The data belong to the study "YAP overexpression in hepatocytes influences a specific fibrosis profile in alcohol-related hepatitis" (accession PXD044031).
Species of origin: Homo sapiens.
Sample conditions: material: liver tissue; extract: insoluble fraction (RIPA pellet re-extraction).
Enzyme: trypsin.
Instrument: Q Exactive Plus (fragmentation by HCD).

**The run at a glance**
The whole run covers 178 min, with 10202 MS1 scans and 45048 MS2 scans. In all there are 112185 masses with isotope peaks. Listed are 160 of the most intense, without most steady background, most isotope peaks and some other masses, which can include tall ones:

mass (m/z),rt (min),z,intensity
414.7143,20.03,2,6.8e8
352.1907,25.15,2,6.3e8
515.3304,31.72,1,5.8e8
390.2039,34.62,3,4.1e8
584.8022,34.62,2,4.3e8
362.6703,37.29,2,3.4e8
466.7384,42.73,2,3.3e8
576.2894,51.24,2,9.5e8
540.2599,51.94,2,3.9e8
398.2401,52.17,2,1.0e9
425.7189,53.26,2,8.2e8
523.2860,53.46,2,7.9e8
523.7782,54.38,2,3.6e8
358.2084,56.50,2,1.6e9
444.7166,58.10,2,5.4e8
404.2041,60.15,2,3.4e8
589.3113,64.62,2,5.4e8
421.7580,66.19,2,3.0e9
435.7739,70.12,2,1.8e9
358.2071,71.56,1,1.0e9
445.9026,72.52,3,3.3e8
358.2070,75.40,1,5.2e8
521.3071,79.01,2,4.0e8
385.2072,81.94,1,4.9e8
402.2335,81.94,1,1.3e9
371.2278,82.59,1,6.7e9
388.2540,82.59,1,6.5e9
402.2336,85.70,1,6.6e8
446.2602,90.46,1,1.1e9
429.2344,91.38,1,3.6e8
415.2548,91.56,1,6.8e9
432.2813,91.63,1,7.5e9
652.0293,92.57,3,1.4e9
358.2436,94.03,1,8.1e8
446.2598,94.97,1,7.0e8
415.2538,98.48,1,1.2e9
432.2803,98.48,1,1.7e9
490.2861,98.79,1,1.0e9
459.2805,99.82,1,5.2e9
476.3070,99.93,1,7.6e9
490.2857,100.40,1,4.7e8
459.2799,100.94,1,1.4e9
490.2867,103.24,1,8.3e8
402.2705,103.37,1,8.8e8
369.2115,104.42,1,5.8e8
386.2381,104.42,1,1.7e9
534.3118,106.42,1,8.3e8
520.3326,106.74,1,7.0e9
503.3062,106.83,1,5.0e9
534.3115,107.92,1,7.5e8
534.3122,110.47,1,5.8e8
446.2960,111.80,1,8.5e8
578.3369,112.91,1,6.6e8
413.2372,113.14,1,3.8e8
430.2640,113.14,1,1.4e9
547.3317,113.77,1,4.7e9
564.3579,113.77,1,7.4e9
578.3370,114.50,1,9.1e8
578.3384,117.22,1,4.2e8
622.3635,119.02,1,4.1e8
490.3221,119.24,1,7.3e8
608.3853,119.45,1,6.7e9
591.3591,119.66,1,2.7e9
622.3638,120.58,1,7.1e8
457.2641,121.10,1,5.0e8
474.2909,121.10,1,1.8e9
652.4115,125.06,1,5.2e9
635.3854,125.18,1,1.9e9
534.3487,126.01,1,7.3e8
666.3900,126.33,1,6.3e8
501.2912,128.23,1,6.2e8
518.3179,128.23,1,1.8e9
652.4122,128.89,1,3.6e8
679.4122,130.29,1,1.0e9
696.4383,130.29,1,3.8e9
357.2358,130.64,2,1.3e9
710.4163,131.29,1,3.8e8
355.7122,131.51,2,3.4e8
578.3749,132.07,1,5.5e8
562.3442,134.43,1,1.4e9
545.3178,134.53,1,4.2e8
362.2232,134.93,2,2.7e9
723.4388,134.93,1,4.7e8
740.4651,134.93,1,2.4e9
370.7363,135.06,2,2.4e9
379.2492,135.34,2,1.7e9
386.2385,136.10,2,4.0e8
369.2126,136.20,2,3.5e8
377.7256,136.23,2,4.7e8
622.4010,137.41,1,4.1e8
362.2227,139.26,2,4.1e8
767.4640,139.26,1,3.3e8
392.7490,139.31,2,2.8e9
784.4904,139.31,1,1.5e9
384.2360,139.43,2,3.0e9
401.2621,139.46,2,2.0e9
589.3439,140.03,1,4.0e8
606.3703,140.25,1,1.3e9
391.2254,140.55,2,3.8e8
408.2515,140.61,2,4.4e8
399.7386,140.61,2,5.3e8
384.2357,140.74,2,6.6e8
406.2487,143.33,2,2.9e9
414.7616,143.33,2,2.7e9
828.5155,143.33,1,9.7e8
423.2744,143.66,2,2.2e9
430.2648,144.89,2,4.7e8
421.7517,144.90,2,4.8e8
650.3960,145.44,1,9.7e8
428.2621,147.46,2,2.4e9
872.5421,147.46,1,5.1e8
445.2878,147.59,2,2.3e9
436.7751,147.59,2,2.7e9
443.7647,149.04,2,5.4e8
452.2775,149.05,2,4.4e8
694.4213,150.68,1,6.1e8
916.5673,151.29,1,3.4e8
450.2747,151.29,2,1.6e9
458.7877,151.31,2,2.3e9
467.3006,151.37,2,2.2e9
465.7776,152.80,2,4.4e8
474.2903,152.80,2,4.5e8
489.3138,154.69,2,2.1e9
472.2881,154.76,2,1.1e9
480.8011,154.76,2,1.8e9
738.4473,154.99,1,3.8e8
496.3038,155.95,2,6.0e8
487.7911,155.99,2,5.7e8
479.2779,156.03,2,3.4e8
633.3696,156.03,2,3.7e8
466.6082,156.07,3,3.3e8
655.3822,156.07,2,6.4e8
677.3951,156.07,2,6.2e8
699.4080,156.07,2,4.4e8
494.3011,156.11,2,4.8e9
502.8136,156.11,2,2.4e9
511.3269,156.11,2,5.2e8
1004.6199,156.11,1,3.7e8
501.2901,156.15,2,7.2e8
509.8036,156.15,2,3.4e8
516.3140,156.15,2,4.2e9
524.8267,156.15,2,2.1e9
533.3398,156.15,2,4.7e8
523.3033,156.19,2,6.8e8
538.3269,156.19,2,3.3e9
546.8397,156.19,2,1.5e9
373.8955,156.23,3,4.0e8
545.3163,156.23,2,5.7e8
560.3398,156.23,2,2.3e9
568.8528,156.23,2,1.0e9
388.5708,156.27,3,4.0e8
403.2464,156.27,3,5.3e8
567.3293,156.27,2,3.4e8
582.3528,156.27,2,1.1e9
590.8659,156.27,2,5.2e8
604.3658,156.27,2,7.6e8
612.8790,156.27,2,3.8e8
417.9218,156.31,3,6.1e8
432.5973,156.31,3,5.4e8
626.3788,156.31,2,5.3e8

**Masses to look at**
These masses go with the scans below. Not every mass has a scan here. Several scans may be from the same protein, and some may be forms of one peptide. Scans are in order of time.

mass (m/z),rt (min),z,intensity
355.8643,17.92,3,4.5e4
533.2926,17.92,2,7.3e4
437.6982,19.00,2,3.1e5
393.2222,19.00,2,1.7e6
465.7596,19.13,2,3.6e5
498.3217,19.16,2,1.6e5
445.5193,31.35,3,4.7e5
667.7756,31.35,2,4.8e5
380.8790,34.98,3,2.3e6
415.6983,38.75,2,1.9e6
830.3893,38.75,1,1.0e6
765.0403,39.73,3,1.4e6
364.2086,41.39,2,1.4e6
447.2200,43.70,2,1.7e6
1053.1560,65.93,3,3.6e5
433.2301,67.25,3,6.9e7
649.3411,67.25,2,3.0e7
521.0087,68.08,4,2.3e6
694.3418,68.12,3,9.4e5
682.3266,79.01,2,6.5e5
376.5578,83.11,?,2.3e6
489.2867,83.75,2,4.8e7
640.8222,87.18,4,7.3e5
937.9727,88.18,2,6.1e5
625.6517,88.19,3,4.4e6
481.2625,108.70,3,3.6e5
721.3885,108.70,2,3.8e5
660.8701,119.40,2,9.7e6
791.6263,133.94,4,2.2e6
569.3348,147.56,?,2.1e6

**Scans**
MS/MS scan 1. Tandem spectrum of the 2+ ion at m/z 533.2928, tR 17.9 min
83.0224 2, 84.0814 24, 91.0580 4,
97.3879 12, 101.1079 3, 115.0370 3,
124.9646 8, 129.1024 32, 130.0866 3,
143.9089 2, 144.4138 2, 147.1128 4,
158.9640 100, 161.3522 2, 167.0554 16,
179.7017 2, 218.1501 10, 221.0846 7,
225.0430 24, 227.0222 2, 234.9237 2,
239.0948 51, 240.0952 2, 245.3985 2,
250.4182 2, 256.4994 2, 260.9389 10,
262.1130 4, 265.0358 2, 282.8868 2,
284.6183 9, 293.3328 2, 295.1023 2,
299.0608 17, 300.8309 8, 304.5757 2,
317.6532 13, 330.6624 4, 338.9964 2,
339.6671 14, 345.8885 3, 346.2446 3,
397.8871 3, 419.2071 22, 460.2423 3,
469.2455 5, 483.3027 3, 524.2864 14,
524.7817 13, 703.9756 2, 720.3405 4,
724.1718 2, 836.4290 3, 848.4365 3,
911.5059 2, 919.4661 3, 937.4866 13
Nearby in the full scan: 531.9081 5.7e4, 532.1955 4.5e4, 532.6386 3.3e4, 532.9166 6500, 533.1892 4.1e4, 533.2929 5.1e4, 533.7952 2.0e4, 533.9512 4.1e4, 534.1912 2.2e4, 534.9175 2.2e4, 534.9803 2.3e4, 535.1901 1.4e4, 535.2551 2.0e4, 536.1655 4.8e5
Shortlist:
#1 KTESHHKAK - 0.99
From: Histone H2A type 1-C (H2AC6, Q93077) (or a close relative)
Ions assigned: y1-H2O = 129.1024, immonium K-NH3 = 84.0814, prec-H2O^2+ = 524.2864, prec-NH3^2+ = 524.7817, y8 = 937.4866, y2 = 218.1501, y8^2+ = 469.2455, y1 = 147.1128, b6 = 720.3405, b8 = 919.4661, y7 = 836.4290, b7 = 848.4365, b8^2+ = 460.2423, y3 = 346.2446, a1 = 101.1079, y1-NH3 = 130.0866, y4 = 483.3027

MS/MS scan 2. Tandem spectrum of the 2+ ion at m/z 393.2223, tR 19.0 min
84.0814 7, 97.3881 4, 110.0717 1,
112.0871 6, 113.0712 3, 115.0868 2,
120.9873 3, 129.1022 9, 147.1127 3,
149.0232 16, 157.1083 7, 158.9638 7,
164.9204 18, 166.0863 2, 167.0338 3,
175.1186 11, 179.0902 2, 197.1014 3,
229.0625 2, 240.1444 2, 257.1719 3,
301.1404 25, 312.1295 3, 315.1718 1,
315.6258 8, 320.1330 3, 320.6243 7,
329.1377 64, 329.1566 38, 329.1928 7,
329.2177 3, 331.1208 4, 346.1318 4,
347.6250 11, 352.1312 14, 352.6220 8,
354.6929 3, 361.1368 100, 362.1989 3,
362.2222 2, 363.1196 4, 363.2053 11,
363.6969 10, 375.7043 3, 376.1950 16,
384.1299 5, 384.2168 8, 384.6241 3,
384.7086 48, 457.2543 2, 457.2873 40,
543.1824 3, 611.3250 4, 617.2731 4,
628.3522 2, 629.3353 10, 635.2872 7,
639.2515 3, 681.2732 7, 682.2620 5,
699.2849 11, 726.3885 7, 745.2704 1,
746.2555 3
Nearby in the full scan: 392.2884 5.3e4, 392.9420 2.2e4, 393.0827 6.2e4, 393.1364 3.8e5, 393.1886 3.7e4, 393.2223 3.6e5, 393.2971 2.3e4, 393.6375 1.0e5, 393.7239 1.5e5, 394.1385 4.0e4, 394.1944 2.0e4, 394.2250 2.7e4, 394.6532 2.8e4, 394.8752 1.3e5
Shortlist:
#1 RGDKGPR - 0.95
From: Collagen alpha-3(VI) chain (COL6A3, P12111)
Ions assigned: prec-NH3^2+ = 384.7086, y4 = 457.2873, b3 = 329.1566, y1 = 175.1186, y6 = 629.3353, prec-H2O^2+ = 384.2168, y1-H2O = 157.1083, immonium K-NH3 = 84.0814, y3 = 329.1928, immonium R-NH3 = 112.0871, b6 = 611.3250, b3-NH3 = 312.1295, b2-NH3 = 197.1014, b4 = 457.2543, y6^2+ = 315.1718

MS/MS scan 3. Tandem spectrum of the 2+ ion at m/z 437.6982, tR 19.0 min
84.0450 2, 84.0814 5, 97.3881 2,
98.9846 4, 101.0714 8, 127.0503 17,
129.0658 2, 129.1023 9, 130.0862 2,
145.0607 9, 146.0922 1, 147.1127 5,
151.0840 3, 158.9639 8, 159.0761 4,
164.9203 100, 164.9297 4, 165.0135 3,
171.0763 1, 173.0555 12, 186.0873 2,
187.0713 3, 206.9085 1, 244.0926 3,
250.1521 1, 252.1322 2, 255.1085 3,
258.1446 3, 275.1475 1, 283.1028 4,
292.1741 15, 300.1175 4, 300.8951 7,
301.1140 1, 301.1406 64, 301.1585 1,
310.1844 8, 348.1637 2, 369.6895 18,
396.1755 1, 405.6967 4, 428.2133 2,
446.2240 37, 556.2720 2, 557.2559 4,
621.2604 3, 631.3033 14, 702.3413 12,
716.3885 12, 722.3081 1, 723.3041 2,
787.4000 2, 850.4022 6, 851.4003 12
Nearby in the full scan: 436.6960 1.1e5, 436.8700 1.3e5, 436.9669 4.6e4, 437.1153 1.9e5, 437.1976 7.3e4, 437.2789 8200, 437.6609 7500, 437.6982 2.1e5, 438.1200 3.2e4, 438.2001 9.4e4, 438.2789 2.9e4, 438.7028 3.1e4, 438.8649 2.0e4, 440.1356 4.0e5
Shortlist:
#1 GDAGQP[Oxidation]GEK - 0.75
#2 something else - 0.25
From: Collagen alpha-1(III) chain (COL3A1, P02461), if the peptide is right
Ions assigned: y4 = 446.2240, y6 = 631.3033, y7 = 702.3413, b2 = 173.0555, y1-H2O = 129.1023, a2 = 145.0607, immonium Q = 101.0714, immonium K-NH3 = 84.0814, y1 = 147.1127, int. P[Oxidation]GE = 300.1175, b4-H2O = 283.1028, y5-NH3 = 557.2559, b3 = 244.0926, y2-H2O = 258.1446, y4-H2O = 428.2133, y1-NH3 = 130.0862, immonium E-H2O = 84.0450, y5-H2O = 556.2720, b4 = 301.1140

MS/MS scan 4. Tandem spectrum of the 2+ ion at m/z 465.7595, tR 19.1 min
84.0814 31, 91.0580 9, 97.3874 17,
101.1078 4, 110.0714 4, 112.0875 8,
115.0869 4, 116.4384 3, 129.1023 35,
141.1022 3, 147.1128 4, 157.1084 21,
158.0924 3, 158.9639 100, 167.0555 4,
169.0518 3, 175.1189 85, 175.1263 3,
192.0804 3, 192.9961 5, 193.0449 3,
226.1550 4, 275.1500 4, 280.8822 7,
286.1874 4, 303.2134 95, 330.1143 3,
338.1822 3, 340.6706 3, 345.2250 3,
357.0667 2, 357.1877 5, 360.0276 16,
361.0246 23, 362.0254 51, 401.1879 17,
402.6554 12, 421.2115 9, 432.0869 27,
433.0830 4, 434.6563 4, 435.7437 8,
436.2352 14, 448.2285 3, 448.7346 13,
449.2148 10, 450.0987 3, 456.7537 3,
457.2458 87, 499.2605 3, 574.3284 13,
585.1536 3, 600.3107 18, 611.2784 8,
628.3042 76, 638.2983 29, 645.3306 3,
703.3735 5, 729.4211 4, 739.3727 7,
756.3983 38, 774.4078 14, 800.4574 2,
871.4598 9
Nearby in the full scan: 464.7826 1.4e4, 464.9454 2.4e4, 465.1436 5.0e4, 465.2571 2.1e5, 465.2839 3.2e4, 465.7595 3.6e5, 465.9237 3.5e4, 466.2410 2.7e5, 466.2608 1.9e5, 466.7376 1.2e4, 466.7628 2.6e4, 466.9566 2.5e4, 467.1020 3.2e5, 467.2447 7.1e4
Shortlist:
#1 RAEAAEKR - 0.99
From: Caldesmon (CALD1, Q05682)
Ions assigned: y2 = 303.2134, prec-NH3^2+ = 457.2458, y1 = 175.1189, b6 = 628.3042, b7 = 756.3983, immonium K-NH3 = 84.0814, y1-H2O = 157.1084, a6 = 600.3107, y7 = 774.4078, y5 = 574.3284, b6-NH3 = 611.2784, immonium R-NH3 = 112.0875, b7-NH3 = 739.3727, y6 = 703.3735, b3 = 357.1877, y2-NH3 = 286.1874, immonium K = 101.1078, y1-NH3 = 158.0924, b5 = 499.2605, prec-H2O^2+ = 456.7537

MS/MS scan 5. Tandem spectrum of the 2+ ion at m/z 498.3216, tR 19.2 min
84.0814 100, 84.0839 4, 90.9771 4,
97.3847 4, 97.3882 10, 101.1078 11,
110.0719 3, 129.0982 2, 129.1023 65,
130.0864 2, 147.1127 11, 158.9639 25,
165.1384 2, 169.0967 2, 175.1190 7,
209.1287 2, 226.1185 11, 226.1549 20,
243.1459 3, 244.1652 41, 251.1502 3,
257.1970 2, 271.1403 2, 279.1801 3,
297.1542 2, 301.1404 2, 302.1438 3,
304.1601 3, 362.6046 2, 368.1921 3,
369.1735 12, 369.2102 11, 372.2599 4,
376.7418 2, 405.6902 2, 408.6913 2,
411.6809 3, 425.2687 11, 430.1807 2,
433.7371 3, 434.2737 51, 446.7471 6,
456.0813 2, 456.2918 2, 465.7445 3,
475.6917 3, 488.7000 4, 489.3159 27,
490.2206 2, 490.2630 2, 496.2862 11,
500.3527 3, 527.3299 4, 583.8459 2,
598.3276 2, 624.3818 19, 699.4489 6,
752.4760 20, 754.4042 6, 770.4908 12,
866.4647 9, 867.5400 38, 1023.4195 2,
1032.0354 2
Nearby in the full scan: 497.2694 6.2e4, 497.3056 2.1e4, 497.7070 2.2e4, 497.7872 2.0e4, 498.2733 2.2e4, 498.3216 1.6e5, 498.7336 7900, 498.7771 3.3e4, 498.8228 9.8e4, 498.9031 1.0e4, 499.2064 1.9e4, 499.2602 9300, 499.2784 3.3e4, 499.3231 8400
Shortlist:
#1 KPAGAAKKPK - 0.99
From: Histone H1.4 (H1-4, P10412) (or a close relative)
Ions assigned: immonium K-NH3 = 84.0814, y1-H2O = 129.1023, y9^2+ = 434.2737, y2 = 244.1652, y9 = 867.5400, prec-H2O^2+ = 489.3159, b2 = 226.1549, b8 = 752.4760, b7 = 624.3818, y8 = 770.4908, int. PAG = 226.1185, a1 = 101.1078, y1 = 147.1127, b9^2+ = 425.2687, b6 = 496.2862, y7 = 699.4489, y3 = 372.2599, int. PAGAA = 368.1921, y4 = 500.3527, b3-H2O = 279.1801, b2-NH3 = 209.1287, int. PA = 169.0967, int. AGAA = 271.1403, int. PAGA = 297.1542, b8^2+ = 376.7418, int. KK = 257.1970, y1-NH3 = 130.0864

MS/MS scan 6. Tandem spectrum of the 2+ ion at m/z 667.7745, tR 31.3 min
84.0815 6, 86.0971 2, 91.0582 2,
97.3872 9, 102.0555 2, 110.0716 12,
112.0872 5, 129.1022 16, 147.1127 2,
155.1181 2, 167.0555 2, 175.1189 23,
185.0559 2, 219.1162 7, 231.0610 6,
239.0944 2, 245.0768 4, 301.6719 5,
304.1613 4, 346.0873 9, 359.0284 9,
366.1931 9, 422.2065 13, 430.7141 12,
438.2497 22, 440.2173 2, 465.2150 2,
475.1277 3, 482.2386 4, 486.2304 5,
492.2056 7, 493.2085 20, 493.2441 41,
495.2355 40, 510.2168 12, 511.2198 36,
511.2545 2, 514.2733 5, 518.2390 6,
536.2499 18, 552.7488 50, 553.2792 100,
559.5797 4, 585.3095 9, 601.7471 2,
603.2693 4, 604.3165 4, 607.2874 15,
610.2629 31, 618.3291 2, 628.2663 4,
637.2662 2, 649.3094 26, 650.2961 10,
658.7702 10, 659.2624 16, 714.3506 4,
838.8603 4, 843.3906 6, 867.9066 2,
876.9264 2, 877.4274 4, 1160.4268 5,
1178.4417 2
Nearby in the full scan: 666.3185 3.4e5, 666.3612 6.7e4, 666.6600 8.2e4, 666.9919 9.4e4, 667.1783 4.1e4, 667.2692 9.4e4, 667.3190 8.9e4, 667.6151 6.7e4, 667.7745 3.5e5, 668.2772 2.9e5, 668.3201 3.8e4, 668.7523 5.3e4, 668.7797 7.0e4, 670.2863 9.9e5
Shortlist:
#1 DDDEEEAARER - 0.99
From: Caldesmon (CALD1, Q05682)
Ions assigned: y9^2+ = 552.7488, y8^2+ = 495.2355, y10^2+ = 610.2629, y1 = 175.1189, prec-NH3^2+ = 659.2624, y7^2+ = 430.7141, prec-H2O^2+ = 658.7702, y5-NH3 = 585.3095, y6^2+ = 366.1931, b3 = 346.0873, y7-NH3 = 843.3906, b2 = 231.0610, immonium R-NH3 = 112.0872, b10 = 1160.4268, y5^2+ = 301.6719, y4-NH3 = 514.2733, y8-H2O^2+ = 486.2304, y6-NH3 = 714.3506, y2 = 304.1613, b4 = 475.1277, immonium E = 102.0555, y10-NH3^2+ = 601.7471

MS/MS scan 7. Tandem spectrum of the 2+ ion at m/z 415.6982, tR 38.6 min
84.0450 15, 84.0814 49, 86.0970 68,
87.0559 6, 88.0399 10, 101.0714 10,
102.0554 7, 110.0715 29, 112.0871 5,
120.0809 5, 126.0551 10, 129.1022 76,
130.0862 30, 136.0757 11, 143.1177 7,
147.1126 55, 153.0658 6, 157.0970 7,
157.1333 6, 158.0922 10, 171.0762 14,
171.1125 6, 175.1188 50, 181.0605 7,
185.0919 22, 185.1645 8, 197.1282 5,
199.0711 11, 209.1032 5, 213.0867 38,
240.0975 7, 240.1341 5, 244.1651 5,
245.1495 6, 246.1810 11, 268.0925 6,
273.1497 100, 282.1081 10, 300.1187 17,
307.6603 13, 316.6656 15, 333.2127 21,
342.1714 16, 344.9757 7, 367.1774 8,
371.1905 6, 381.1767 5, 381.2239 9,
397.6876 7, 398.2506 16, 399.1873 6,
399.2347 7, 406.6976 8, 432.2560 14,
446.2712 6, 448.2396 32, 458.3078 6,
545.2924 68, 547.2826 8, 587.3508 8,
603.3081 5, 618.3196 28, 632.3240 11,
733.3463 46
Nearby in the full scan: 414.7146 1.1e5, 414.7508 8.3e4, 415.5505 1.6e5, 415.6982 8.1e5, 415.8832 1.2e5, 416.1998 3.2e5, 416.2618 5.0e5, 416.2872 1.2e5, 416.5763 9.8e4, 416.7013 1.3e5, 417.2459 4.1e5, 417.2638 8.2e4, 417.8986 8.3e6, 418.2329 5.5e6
Shortlist:
#1 [Gln->pyro-Glu]-QSSPDSVK - 0.99
From: Collagen alpha-3(VI) chain (COL6A3, P12111)
Ions assigned: y5^2+ = 273.1497, y1-H2O = 129.1022, y5 = 545.2924, y1 = 147.1126, immonium K-NH3 = 84.0814, y4 = 448.2396, y1-NH3 = 130.0862, y3 = 333.2127, int. SPD = 300.1187, a1 = 84.0450, y6^2+ = 316.6656, a2 = 171.0762, y6-H2O^2+ = 307.6603, b2 = 199.0711, y2 = 246.1810, y6 = 632.3240, immonium D = 88.0399, int. SPD-H2O = 282.1081, immonium Q = 101.0714, b2-H2O = 181.0605, int. PDSV = 399.1873, b3-H2O = 268.0925

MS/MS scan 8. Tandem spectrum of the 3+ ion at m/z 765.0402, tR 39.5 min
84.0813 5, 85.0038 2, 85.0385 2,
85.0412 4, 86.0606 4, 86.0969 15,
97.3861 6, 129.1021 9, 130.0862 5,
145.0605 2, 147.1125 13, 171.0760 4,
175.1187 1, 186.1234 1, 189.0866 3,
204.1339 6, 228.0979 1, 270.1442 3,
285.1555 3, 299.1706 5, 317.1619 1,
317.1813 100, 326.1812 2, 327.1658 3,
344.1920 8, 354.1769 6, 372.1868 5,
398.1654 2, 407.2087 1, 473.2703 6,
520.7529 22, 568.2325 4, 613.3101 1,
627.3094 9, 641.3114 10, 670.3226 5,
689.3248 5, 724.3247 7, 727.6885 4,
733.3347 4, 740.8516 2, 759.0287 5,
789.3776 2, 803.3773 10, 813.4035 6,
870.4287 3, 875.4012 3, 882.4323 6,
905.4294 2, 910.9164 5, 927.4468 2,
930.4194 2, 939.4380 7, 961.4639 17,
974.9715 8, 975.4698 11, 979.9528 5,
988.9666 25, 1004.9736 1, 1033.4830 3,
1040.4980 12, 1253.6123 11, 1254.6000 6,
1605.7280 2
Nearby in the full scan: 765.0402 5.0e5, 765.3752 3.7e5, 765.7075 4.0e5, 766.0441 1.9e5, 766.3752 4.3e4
Shortlist:
#1 GGLGSP[Oxidation]GPKGDKGEP[Oxidation]GGPGADGVP[Oxidation]GK - 0.70
#2 something else - 0.30
From: Collagen alpha-1(III) chain (COL3A1, P02461), if the peptide is right
Ions assigned: y3 = 317.1813, b23^2+ = 988.9666, y12^2+ = 520.7529, y21^2+ = 961.4639, immonium L/I = 86.0969, y1 = 147.1125, y12 = 1040.4980, b14 = 1253.6123, y1-H2O = 129.1021, b14^2+ = 627.3094, a5 = 344.1920, y9 = 813.4035, y5 = 473.2703, b5-H2O = 354.1769, y2 = 204.1339, b23-H2O^2+ = 979.9528, b5 = 372.1868, immonium K-NH3 = 84.0813, prec-H2O^3+ = 759.0287, y1-NH3 = 130.0862, b21^2+ = 910.9164, y3-H2O = 299.1706, y23^3+ = 689.3248, int. P[Oxidation]G = 171.0760, b4 = 285.1555, int. GVP[Oxidation] = 270.1442, y23^2+ = 1033.4830, y10 = 870.4287, int. GVP[Oxidation]G = 327.1658, int. GS = 145.0605, b18^2+ = 789.3776, y11 = 927.4468, b17^2+ = 740.8516, int. PGADG = 398.1654, b22-H2O^2+ = 930.4194, y22^2+ = 1004.9736, y9^2+ = 407.2087, y2-H2O = 186.1234, int. P[Oxidation]GG = 228.0979

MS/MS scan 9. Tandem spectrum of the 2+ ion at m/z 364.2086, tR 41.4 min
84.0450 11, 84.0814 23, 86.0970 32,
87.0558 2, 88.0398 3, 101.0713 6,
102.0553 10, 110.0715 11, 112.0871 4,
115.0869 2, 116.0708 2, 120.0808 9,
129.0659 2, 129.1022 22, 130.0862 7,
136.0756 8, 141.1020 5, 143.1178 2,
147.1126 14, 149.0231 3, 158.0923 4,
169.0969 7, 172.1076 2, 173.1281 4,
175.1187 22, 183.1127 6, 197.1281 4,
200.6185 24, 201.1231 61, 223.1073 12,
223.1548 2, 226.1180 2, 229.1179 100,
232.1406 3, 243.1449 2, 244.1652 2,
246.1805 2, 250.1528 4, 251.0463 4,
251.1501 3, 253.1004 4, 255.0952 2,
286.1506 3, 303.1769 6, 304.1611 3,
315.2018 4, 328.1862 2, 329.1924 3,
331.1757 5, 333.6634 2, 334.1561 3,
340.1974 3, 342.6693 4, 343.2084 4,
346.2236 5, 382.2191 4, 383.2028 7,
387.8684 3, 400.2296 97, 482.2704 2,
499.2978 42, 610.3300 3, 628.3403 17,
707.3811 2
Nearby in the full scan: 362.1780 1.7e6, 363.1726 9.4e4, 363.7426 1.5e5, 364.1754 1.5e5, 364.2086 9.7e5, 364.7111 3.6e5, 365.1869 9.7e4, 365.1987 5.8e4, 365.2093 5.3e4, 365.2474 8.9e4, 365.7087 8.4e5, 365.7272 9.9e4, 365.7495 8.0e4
Shortlist:
#1 VEVPAGR - 0.99
From: tRNA-splicing endonuclease subunit Sen54 (TSEN54, Q7Z6J9) (or a close relative)
Ions assigned: b2 = 229.1179, y4 = 400.2296, a2 = 201.1231, y5 = 499.2978, y4^2+ = 200.6185, y1 = 175.1187, y6 = 628.3403, immonium E-H2O = 84.0450, immonium E = 102.0553, y4-NH3 = 383.2028, int. PA = 169.0969, int. AG-CO = 101.0713, y3 = 303.1769, int. PA-CO = 141.1020, y1-NH3 = 158.0923, int. VP = 197.1281, immonium R-NH3 = 112.0871, y4-H2O = 382.2191, y5^2+ = 250.1528, y3-NH3 = 286.1506, y6-H2O = 610.3300, y2 = 232.1406, int. PAG = 226.1180, b3 = 328.1862, y5-NH3 = 482.2704, int. AG = 129.0659

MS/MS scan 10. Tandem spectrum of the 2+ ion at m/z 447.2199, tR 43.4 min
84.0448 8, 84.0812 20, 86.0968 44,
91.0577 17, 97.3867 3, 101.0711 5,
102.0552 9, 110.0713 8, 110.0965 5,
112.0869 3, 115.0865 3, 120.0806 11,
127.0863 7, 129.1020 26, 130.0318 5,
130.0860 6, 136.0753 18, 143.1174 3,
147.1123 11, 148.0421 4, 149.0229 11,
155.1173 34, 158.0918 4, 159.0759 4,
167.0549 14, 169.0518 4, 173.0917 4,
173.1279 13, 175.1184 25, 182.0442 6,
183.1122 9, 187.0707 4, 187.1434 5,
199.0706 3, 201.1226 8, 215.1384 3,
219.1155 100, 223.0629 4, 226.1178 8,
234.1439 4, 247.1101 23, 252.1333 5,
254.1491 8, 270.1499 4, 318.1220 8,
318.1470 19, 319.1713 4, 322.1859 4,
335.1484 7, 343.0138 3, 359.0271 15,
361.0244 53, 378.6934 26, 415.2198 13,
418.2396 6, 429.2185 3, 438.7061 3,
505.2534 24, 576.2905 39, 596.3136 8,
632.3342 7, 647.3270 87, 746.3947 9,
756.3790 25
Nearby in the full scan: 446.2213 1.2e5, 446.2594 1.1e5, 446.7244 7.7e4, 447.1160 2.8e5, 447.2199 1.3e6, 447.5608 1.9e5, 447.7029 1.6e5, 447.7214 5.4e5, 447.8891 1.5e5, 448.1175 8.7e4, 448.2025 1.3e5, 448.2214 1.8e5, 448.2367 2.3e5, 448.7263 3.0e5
Shortlist:
#1 M[Oxidation]VAAGIC[Carbamidomethyl]R - 0.99
From: Alcohol dehydrogenase 1C (ADH1C, P00326)
Ions assigned: a2 = 219.1155, y6 = 647.3270, immonium L/I = 86.0968, y5 = 576.2905, y1 = 175.1184, y4 = 505.2534, b2 = 247.1101, b3 = 318.1470, prec-CH4SO^2+ = 415.2198, y7 = 746.3947, b2-CH4SO = 183.1122, b3-CH4SO = 254.1491, y2-NH3 = 318.1220, y2 = 335.1484, y1-NH3 = 158.0918, immonium R-NH3 = 112.0869, prec-NH3^2+ = 438.7061

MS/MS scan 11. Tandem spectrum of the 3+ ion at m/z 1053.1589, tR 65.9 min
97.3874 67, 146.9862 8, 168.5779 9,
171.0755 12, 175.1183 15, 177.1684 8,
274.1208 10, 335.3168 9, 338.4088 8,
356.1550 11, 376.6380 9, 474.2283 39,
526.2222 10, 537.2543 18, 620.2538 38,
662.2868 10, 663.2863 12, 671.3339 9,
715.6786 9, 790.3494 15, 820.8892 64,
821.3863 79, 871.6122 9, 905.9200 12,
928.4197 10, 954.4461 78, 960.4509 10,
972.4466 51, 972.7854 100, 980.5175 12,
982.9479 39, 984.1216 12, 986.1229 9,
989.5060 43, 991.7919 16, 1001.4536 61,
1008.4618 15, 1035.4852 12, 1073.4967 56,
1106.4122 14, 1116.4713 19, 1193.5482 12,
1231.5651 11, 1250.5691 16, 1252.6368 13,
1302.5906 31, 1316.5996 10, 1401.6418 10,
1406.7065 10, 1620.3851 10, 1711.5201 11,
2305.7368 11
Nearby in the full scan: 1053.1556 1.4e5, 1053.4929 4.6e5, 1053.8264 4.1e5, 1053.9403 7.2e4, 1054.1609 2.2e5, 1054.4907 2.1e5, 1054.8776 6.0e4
Shortlist:
#1 GGAGP[Oxidation]P[Oxidation]GPEGGKGAAGPP[Oxidation]GPP[Oxidation]GAAGTP[Oxidation]GLQGMP[Oxidation]GER - 0.35
#2 something else - 0.65
From: Collagen alpha-1(III) chain (COL3A1, P02461), if the peptide is right
Ions assigned: y17^2+ iso1 = 821.3863, y20^2+ = 954.4461, y17^2+ = 820.8892, y10 = 1073.4967, y4 = 474.2283, y21^2+ = 982.9479, y13 = 1302.5906, y10^2+ = 537.2543, b16 = 1250.5691, y1 = 175.1183, y7 = 790.3494, y19^2+ = 905.9200, int. GP[Oxidation] = 171.0755, b15 = 1193.5482, y12 = 1231.5651, b5 = 356.1550, y31^2+ = 1401.6418, y9 = 960.4509, b7 = 526.2222, y29^2+ = 1316.5996, b23^2+ = 928.4197, y6 = 662.2868

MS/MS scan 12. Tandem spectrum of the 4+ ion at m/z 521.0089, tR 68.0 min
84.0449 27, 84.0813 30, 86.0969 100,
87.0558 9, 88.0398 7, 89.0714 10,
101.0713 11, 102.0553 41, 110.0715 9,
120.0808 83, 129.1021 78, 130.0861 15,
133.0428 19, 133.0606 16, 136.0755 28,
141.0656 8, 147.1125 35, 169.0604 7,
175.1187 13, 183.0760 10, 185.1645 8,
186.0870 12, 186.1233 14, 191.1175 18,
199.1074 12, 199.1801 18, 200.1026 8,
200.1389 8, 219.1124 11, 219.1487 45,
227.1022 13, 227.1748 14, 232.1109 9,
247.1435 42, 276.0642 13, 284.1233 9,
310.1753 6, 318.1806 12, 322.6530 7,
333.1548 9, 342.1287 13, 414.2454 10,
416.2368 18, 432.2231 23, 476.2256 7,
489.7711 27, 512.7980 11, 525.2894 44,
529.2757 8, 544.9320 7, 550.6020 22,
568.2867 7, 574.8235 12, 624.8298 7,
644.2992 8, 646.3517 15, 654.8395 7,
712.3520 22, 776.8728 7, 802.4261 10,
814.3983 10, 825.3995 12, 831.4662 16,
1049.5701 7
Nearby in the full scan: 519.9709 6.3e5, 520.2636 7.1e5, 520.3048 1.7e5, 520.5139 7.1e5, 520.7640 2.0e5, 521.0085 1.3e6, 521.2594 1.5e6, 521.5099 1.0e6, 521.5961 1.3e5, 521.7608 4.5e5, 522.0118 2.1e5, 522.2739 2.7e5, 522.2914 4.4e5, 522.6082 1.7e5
Shortlist:
#1 VFANPEDC[Carbamidomethyl]VAFGKGENAKK - 0.99
From: Microsomal glutathione S-transferase 1 (MGST1, P10620)
Ions assigned: immonium F = 120.0808, y1-H2O = 129.1021, a2 = 219.1487, y10^2+ = 525.2894, b2 = 247.1435, immonium E = 102.0553, y1 = 147.1125, immonium K-NH3 = 84.0813, y9^2+ = 489.7711, immonium E-H2O = 84.0449, b4 = 432.2231, y15^3+ = 550.6020, y13^2+ = 712.3520, immonium C(cam) = 133.0428, int. FA-CO = 191.1175, y8^2+ = 416.2368, y8 = 831.4662, y6 = 646.3517, y1-NH3 = 130.0861, int. GK = 186.1233, int. PED = 342.1287, int. PE = 227.1022, int. DC[Carbamidomethyl] = 276.0642, y15^2+ = 825.3995, int. PE-CO = 199.1074, y11^2+ = 574.8235, b3 = 318.1806, int. AN = 186.0870, int. FA = 219.1124, immonium N = 87.0558, int. FAN = 333.1548, int. AK = 200.1389, b5 = 529.2757, y10 = 1049.5701, immonium D = 88.0398, y12^2+ = 654.8395, y14^2+ = 776.8728

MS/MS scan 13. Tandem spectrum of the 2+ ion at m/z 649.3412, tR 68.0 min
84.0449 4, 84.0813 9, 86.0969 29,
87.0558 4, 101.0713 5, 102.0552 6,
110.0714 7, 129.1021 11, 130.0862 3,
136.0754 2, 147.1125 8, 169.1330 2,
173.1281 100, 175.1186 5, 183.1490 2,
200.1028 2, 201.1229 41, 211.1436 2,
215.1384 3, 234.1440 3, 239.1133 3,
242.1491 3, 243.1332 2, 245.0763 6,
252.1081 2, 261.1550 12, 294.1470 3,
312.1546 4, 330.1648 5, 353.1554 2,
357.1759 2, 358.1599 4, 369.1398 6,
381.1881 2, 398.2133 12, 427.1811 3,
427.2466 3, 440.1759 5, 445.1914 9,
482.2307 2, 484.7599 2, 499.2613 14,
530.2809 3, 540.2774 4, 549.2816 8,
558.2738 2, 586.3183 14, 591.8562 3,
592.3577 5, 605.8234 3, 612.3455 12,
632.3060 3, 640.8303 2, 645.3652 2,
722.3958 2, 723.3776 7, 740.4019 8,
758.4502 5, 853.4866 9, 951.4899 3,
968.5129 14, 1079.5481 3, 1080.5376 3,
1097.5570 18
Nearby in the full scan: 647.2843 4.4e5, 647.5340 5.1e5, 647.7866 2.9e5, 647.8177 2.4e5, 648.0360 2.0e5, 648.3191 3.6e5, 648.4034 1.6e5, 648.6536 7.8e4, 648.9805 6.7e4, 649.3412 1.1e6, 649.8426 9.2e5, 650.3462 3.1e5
Shortlist:
#1 SLEDLQLTHNK - 0.99
From: Lumican (LUM, P51884)
Ions assigned: a2 = 173.1281, b2 = 201.1229, immonium L/I = 86.0969, y9 = 1097.5570, y8 = 968.5129, y4 = 499.2613, y3 = 398.2133, y5 = 612.3455, y2 = 261.1550, y1-H2O = 129.1021, b4 = 445.1914, immonium K-NH3 = 84.0813, y7 = 853.4866, y6 = 740.4019, y9^2+ = 549.2816, y1 = 147.1125, immonium H = 110.0714, y6-NH3 = 723.3776, immonium E = 102.0552, int. ED = 245.0763, b3 = 330.1648, immonium Q = 101.0713, y9-H2O^2+ = 540.2774, int. LED = 358.1599, immonium N = 87.0558, b3-H2O = 312.1546, immonium E-H2O = 84.0449, y9-NH3 = 1080.5376, y9-H2O = 1079.5481, y1-NH3 = 130.0862, int. TH = 239.1133, int. LT = 215.1384, b4-H2O = 427.1811, a5 = 530.2809, int. LQ = 242.1491, y8-NH3 = 951.4899, y10^2+ = 605.8234, y7^2+ = 427.2466, b5 = 558.2738, int. DLQ = 357.1759, int. HN = 252.1081, y8^2+ = 484.7599, y6-H2O = 722.3958, prec-NH3^2+ = 640.8303, y4-NH3 = 482.2307, y3-NH3 = 381.1881, int. LE = 243.1332, int. THN = 353.1554

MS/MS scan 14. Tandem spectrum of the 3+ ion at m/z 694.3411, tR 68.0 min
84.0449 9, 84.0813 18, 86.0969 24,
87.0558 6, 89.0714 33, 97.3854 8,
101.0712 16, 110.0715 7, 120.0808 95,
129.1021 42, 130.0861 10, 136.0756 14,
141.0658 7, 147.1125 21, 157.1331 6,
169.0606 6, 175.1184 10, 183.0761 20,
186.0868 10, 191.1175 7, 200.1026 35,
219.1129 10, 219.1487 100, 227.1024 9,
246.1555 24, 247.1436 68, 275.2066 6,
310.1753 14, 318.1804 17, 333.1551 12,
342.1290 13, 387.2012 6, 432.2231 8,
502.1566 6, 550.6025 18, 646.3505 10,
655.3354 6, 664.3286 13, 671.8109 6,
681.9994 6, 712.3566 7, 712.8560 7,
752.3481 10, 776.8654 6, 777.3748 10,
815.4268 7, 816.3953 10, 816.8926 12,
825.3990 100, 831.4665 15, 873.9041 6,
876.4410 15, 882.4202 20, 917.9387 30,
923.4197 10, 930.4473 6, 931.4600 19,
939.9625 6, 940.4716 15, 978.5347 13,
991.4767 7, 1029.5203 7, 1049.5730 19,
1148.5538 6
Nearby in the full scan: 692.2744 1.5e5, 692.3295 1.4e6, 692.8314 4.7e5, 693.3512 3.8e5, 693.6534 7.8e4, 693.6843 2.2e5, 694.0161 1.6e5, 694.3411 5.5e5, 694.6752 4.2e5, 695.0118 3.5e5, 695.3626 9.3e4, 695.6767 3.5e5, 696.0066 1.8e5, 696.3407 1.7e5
Same neutral mass as scan 12, at another charge and at about the same time. Recurring here: scan 12's b3, b4, y1, y6, y8, y10, y13^2+ and y15^2+.
Shortlist:
#1 VFANPEDC[Carbamidomethyl]VAFGKGENAKK - 0.99
From: Microsomal glutathione S-transferase 1 (MGST1, P10620)
Ions assigned: y15^2+ = 825.3990, a2 = 219.1487, immonium F = 120.0808, b2 = 247.1436, y1-H2O = 129.1021, y17^2+ = 917.9387, y1 = 147.1125, y16^2+ = 882.4202, y10 = 1049.5730, immonium K-NH3 = 84.0813, b3 = 318.1804, y8 = 831.4665, y9 = 978.5347, int. PED = 342.1290, int. FAN = 333.1551, y15-NH3^2+ = 816.8926, y6 = 646.3505, int. AN = 186.0868, y15-H2O^2+ = 816.3953, int. FA = 219.1129, y1-NH3 = 130.0861, immonium E-H2O = 84.0449, int. PE = 227.1024, b4 = 432.2231, y13^2+ iso1 = 712.8560, y13^2+ = 712.3566, int. FA-CO = 191.1175, y18^2+ = 991.4767, int. PEDC[Carbamidomethyl] = 502.1566, y2 = 275.2066, y16-NH3^2+ = 873.9041, immonium N = 87.0558

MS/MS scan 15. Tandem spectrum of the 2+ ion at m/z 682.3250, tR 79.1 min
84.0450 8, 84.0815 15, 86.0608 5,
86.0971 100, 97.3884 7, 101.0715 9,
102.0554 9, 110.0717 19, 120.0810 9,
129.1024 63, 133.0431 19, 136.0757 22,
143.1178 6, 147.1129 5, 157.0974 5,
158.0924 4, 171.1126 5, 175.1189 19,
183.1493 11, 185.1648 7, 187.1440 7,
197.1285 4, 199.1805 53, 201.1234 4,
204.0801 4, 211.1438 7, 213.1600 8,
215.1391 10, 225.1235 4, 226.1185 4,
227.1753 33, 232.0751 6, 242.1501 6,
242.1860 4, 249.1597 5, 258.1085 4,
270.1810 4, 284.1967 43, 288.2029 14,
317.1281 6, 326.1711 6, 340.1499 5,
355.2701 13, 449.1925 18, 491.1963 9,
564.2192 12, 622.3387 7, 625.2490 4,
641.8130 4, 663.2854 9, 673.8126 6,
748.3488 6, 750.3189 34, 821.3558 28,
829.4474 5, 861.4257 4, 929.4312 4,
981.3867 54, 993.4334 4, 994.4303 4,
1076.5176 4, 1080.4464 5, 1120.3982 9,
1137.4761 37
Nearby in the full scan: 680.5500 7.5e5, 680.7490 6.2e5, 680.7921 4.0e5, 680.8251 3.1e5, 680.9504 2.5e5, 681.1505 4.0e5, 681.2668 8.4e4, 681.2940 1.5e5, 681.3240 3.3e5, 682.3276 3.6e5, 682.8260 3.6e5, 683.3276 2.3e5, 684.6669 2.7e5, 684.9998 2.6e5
Shortlist:
#1 LLGVC[Carbamidomethyl]ASVDNC[Carbamidomethyl]R - 0.99
From: APOBEC1 complementation factor (A1CF, Q9NQ94)
Ions assigned: immonium L/I = 86.0971, int. GV-CO = 129.1024, y8 = 981.3867, a2 = 199.1805, b3 = 284.1967, y10 = 1137.4761, y6 = 750.3189, b2 = 227.1753, y7 = 821.3558, y1 = 175.1189, immonium C(cam) = 133.0431, y3 = 449.1925, y4 = 564.2192, y8^2+ = 491.1963, y5 = 663.2854, int. GVC[Carbamidomethyl] = 317.1281, int. LG-CO = 143.1178, prec-NH3^2+ = 673.8126, int. C[Carbamidomethyl]A = 232.0751, int. GV = 157.0974, y9 = 1080.4464, int. LG = 171.1126, int. LGV = 270.1810, y1-NH3 = 158.0924, int. C[Carbamidomethyl]A-CO = 204.0801

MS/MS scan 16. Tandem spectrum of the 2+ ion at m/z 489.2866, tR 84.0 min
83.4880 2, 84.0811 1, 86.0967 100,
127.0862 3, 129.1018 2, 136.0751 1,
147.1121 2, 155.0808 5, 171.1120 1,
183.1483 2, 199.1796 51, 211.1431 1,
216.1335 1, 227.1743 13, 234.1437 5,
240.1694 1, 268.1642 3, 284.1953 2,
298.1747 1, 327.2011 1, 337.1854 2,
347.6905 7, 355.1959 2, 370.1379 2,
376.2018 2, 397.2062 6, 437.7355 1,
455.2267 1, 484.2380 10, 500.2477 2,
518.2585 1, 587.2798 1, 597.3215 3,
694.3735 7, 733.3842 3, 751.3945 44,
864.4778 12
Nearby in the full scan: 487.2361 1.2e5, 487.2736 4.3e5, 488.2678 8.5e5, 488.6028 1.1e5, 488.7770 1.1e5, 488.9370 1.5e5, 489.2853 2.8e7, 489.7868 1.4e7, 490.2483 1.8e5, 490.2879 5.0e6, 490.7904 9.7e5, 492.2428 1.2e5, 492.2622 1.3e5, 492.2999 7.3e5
Shortlist:
#1 ILGPLSYSK - 0.99
From: Lumican (LUM, P51884)
Ions assigned: immonium L/I = 86.0967, a2 = 199.1796, y7 = 751.3945, b2 = 227.1743, y8 = 864.4778, y4 = 484.2380, y6^2+ = 347.6905, y6 = 694.3735, y3 = 397.2062, int. GP = 155.0808, y2 = 234.1437, int. GP-CO = 127.0862, y5 = 597.3215, y7-H2O = 733.3842, int. LGP = 268.1642, int. GPLS = 355.1959, int. PL-CO = 183.1483, y1 = 147.1121, b3 = 284.1953, y1-H2O = 129.1018, y7^2+ = 376.2018, int. PL = 211.1431, immonium Y = 136.0751, y2-H2O = 216.1335, immonium K-NH3 = 84.0811, int. LG = 171.1120, int. PLS = 298.1747

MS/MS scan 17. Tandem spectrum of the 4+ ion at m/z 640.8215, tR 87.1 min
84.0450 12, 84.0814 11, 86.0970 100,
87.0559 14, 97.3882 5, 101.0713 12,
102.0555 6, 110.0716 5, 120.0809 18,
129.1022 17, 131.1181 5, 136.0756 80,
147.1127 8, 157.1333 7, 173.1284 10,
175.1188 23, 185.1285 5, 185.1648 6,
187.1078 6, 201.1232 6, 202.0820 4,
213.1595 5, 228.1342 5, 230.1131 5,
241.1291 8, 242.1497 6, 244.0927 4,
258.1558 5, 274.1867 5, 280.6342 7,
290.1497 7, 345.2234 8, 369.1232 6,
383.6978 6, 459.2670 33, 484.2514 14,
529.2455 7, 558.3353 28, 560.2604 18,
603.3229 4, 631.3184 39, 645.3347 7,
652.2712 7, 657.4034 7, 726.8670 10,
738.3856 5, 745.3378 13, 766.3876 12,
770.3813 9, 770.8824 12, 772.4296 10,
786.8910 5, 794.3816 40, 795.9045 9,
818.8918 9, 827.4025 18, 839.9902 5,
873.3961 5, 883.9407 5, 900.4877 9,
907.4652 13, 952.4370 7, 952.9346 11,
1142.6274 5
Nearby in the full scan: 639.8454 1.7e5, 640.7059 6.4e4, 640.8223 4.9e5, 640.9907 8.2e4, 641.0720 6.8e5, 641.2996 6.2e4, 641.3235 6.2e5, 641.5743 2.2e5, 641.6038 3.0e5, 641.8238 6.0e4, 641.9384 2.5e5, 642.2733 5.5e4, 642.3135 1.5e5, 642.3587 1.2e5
Shortlist:
#1 TRPEFYLNSYM[Oxidation]NKQDVVNAVR - 0.99
From: Collagen alpha-3(VI) chain (COL6A3, P12111)
Ions assigned: immonium L/I = 86.0970, immonium Y = 136.0756, b6 = 794.3816, b5 = 631.3184, y4 = 459.2670, y5 = 558.3353, y1 = 175.1188, immonium F = 120.0809, y14^2+ = 827.4025, b4 = 484.2514, immonium N = 87.0559, b7 = 907.4652, immonium Q = 101.0713, a6 = 766.3876, immonium E-H2O = 84.0450, y13^2+ iso1 = 770.8824, immonium K-NH3 = 84.0814, b15^2+ iso1 = 952.9346, y7 = 772.4296, y12^2+ = 726.8670, y8 = 900.4877, y14-NH3^2+ = 818.8918, y13^2+ = 770.3813, b2-NH3 = 241.1291, y3 = 345.2234, b15^2+ = 952.4370, y6 = 657.4034, y11^2+ = 645.3347, immonium E = 102.0555, y13-CH4SO^2+ = 738.3856, y2 = 274.1867, y10 = 1142.6274, y15^2+ = 883.9407, b2 = 258.1558, int. LN = 228.1342, int. QD = 244.0927, a5 = 603.3229, int. NS = 202.0820

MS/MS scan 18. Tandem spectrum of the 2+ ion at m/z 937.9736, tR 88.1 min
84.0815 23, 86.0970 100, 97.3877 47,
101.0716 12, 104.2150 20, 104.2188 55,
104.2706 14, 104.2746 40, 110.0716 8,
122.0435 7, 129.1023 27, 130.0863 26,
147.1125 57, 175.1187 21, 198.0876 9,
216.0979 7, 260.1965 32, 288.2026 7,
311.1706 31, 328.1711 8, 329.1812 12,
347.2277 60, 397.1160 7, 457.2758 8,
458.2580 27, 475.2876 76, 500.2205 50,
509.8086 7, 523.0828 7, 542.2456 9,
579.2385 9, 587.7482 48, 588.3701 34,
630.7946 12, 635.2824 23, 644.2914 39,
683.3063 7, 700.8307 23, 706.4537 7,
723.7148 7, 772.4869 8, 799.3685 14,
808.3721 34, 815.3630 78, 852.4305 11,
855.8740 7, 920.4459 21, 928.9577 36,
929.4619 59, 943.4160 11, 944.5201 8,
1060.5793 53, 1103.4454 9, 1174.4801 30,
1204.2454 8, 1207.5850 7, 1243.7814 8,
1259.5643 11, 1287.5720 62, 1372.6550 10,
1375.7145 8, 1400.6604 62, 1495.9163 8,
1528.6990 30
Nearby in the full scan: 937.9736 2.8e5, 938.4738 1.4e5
Shortlist:
#1 GNRGDSIDQC[Carbamidomethyl]ALIQSIK - 0.99
From: Collagen alpha-3(VI) chain (COL6A3, P12111)
Ions assigned: immonium L/I = 86.0970, b8 = 815.3630, y4 = 475.2876, b12 = 1287.5720, b13 = 1400.6604, y3 = 347.2277, prec-NH3^2+ = 929.4619, y1 = 147.1125, y9 = 1060.5793, b5 = 500.2205, b11^2+ = 587.7482, b12^2+ = 644.2914, prec-H2O^2+ = 928.9577, y5 = 588.3701, b15^2+ = 808.3721, y2 = 260.1965, int. IQS-H2O = 311.1706, b14 = 1528.6990, b11 = 1174.4801, y1-H2O = 129.1023, y4-NH3 = 458.2580, y1-NH3 = 130.0863, b13^2+ = 700.8307, b12-H2O^2+ = 635.2824, immonium K-NH3 = 84.0815, b15-H2O^2+ = 799.3685, int. IQS = 329.1812, immonium Q = 101.0716, y15^2+ = 852.4305, b9 = 943.4160, a13 = 1372.6550, int. QS-H2O = 198.0876, b10 = 1103.4454, b11-NH3^2+ = 579.2385, y7 = 772.4869, y4-H2O = 457.2758, b3 = 328.1711, y12 = 1375.7145, int. QS = 216.0979, b7-NH3 = 683.3063

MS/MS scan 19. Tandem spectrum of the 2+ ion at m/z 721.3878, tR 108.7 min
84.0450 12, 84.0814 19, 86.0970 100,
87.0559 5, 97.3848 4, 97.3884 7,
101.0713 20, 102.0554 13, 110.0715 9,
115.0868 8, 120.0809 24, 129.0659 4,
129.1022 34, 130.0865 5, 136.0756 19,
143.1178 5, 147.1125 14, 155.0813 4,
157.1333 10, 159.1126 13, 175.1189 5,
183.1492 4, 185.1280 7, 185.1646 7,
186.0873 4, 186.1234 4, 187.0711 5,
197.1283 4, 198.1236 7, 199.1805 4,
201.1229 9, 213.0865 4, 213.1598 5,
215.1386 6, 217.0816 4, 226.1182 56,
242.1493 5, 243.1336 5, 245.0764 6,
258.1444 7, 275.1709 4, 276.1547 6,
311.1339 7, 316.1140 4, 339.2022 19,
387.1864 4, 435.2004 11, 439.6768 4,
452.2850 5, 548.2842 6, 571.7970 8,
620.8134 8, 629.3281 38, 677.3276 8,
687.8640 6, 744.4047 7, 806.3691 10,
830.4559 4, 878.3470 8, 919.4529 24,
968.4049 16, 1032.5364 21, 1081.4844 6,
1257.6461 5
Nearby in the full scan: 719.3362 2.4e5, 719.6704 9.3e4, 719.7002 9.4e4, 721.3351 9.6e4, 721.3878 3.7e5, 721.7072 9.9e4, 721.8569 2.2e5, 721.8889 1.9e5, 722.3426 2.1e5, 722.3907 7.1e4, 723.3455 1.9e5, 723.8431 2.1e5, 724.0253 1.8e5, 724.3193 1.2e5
Shortlist:
#1 LAPQILEEIC[Carbamidomethyl]QK - 0.99
From: APOBEC1 complementation factor (A1CF, Q9NQ94)
Ions assigned: immonium L/I = 86.0970, y10^2+ = 629.3281, y1-H2O = 129.1022, y7 = 919.4529, y8 = 1032.5364, immonium Q = 101.0713, immonium K-NH3 = 84.0814, int. PQI = 339.2022, y1 = 147.1125, immonium E = 102.0554, immonium E-H2O = 84.0450, y3 = 435.2004, y6 = 806.3691, a2 = 157.1333, y5 = 677.3276, y10-NH3^2+ = 620.8134, y9-H2O^2+ = 571.7970, y2-NH3 = 258.1444, b2 = 185.1280, y4 = 548.2842, y10 = 1257.6461, y1-NH3 = 130.0865, int. PQIL = 452.2850, y2 = 275.1709

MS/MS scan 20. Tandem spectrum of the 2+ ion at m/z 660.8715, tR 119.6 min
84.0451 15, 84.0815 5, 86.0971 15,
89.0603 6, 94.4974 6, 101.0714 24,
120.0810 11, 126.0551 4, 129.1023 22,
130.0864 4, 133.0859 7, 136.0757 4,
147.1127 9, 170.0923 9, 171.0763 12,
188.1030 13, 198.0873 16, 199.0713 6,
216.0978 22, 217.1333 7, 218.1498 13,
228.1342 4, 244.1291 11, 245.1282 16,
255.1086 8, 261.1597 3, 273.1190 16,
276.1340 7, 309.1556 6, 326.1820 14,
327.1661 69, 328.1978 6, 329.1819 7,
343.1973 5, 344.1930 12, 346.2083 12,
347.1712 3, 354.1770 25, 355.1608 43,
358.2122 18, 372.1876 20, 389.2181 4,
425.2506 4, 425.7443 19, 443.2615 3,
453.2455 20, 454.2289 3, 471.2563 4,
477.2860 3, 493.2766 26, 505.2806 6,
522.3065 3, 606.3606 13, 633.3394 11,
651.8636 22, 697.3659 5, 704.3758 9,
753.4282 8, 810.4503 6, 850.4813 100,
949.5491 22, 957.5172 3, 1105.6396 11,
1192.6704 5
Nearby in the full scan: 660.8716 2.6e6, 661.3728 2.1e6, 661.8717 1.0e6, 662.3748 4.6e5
Shortlist:
#1 QSGVVPFIFQAK - 0.99
From: Collagen alpha-3(VI) chain (COL6A3, P12111)
Ions assigned: y7 = 850.4813, b4-NH3 = 355.1608, y4 = 493.2766, b4-H2O = 354.1770, a1 = 101.0714, y8 = 949.5491, b2 = 216.0978, y1-H2O = 129.1023, prec-H2O^2+ = 651.8636, b4 = 372.1876, b5-H2O = 453.2455, y7^2+ = 425.7443, int. PFI = 358.2122, b2-H2O = 198.0873, int. PF = 245.1282, b3 = 273.1190, immonium L/I = 86.0971, immonium Q-NH3 = 84.0451, y5 = 606.3606, y2 = 218.1498, a2 = 188.1030, y3 = 346.2083, a4 = 344.1930, int. SGV = 244.1291, int. PFIFQ = 633.3394, y10 = 1105.6396, immonium F = 120.0810, int. PFIFQA = 704.3758, y1 = 147.1127, y6 = 753.4282, b3-H2O = 255.1086, y3-NH3 = 329.1819, int. PF-CO = 217.1333, int. FQ = 276.1340, b2-NH3 = 199.0713, y3-H2O = 328.1978, b8-H2O = 810.4503, int. PFIF = 505.2806, b7-H2O = 697.3659, int. SGVV = 343.1973, immonium K-NH3 = 84.0815, y11 = 1192.6704, y1-NH3 = 130.0864, b5 = 471.2563, int. IFQ = 389.2181, int. FQA = 347.1712, a5 = 443.2615, b5-NH3 = 454.2289, b9-H2O = 957.5172, int. FI = 261.1597

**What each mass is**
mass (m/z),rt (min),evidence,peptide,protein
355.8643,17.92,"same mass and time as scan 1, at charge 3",KTESHHKAK,H2AC6 (or a close relative)
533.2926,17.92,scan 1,KTESHHKAK,H2AC6 (or a close relative)
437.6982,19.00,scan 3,GDAGQP[Oxidation]GEK (uncertain),"COL3A1, if the peptide is right"
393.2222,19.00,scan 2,RGDKGPR,COL6A3
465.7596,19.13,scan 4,RAEAAEKR,CALD1
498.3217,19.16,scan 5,KPAGAAKKPK,H1-4 (or a close relative)
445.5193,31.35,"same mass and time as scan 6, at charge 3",DDDEEEAARER,CALD1
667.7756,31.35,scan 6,DDDEEEAARER,CALD1
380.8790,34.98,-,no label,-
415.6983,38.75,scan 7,[Gln->pyro-Glu]-QSSPDSVK,COL6A3
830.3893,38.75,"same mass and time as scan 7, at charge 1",[Gln->pyro-Glu]-QSSPDSVK,COL6A3
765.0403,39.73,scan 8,GGLGSP[Oxidation]GPKGDKGEP[Oxidation]GGPGADGVP[Oxidation]GK (uncertain),"COL3A1, if the peptide is right"
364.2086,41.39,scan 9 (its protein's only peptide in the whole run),VEVPAGR,TSEN54 (or a close relative) (rests on one peptide)
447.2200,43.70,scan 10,M[Oxidation]VAAGIC[Carbamidomethyl]R,ADH1C
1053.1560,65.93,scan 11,GGAGP[Oxidation]P[Oxidation]GPEGGKGAAGPP[Oxidation]GPP[Oxidation]GAAGTP[Oxidation]GLQGMP[Oxidation]GER (only a guess),"COL3A1, if the peptide is right"
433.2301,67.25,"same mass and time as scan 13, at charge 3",SLEDLQLTHNK,LUM
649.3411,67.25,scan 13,SLEDLQLTHNK,LUM
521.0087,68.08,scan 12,VFANPEDC[Carbamidomethyl]VAFGKGENAKK,MGST1
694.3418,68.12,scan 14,VFANPEDC[Carbamidomethyl]VAFGKGENAKK,MGST1
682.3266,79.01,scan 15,LLGVC[Carbamidomethyl]ASVDNC[Carbamidomethyl]R,A1CF
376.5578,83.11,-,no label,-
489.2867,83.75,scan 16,ILGPLSYSK,LUM
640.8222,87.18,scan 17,TRPEFYLNSYM[Oxidation]NKQDVVNAVR,COL6A3
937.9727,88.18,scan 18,GNRGDSIDQC[Carbamidomethyl]ALIQSIK,COL6A3
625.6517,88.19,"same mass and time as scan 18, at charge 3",GNRGDSIDQC[Carbamidomethyl]ALIQSIK,COL6A3
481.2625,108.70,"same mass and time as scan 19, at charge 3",LAPQILEEIC[Carbamidomethyl]QK,A1CF
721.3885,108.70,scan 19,LAPQILEEIC[Carbamidomethyl]QK,A1CF
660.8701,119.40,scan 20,QSGVVPFIFQAK,COL6A3
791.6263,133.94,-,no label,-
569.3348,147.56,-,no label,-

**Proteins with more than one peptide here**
- Scans 2, 7, 17, 18 and 20: 5 peptides of Collagen alpha-3(VI) chain (COL6A3, P12111). These scans cover residues 965-976, 1076-1096, 1939-1946, 2136-2142 and 2368-2384 of its 3177 residues.
- Scans 4 and 6: 2 peptides of Caldesmon (CALD1, Q05682). These scans cover residues 31-41 and 612-619 of its 793 residues.
- Scans 13 and 16: 2 peptides of Lumican (LUM, P51884). These scans cover residues 138-148 and 297-305 of its 338 residues.
- Scans 15 and 19: 2 peptides of APOBEC1 complementation factor (A1CF, Q9NQ94). These scans cover residues 126-137 and 446-457 of its 594 residues.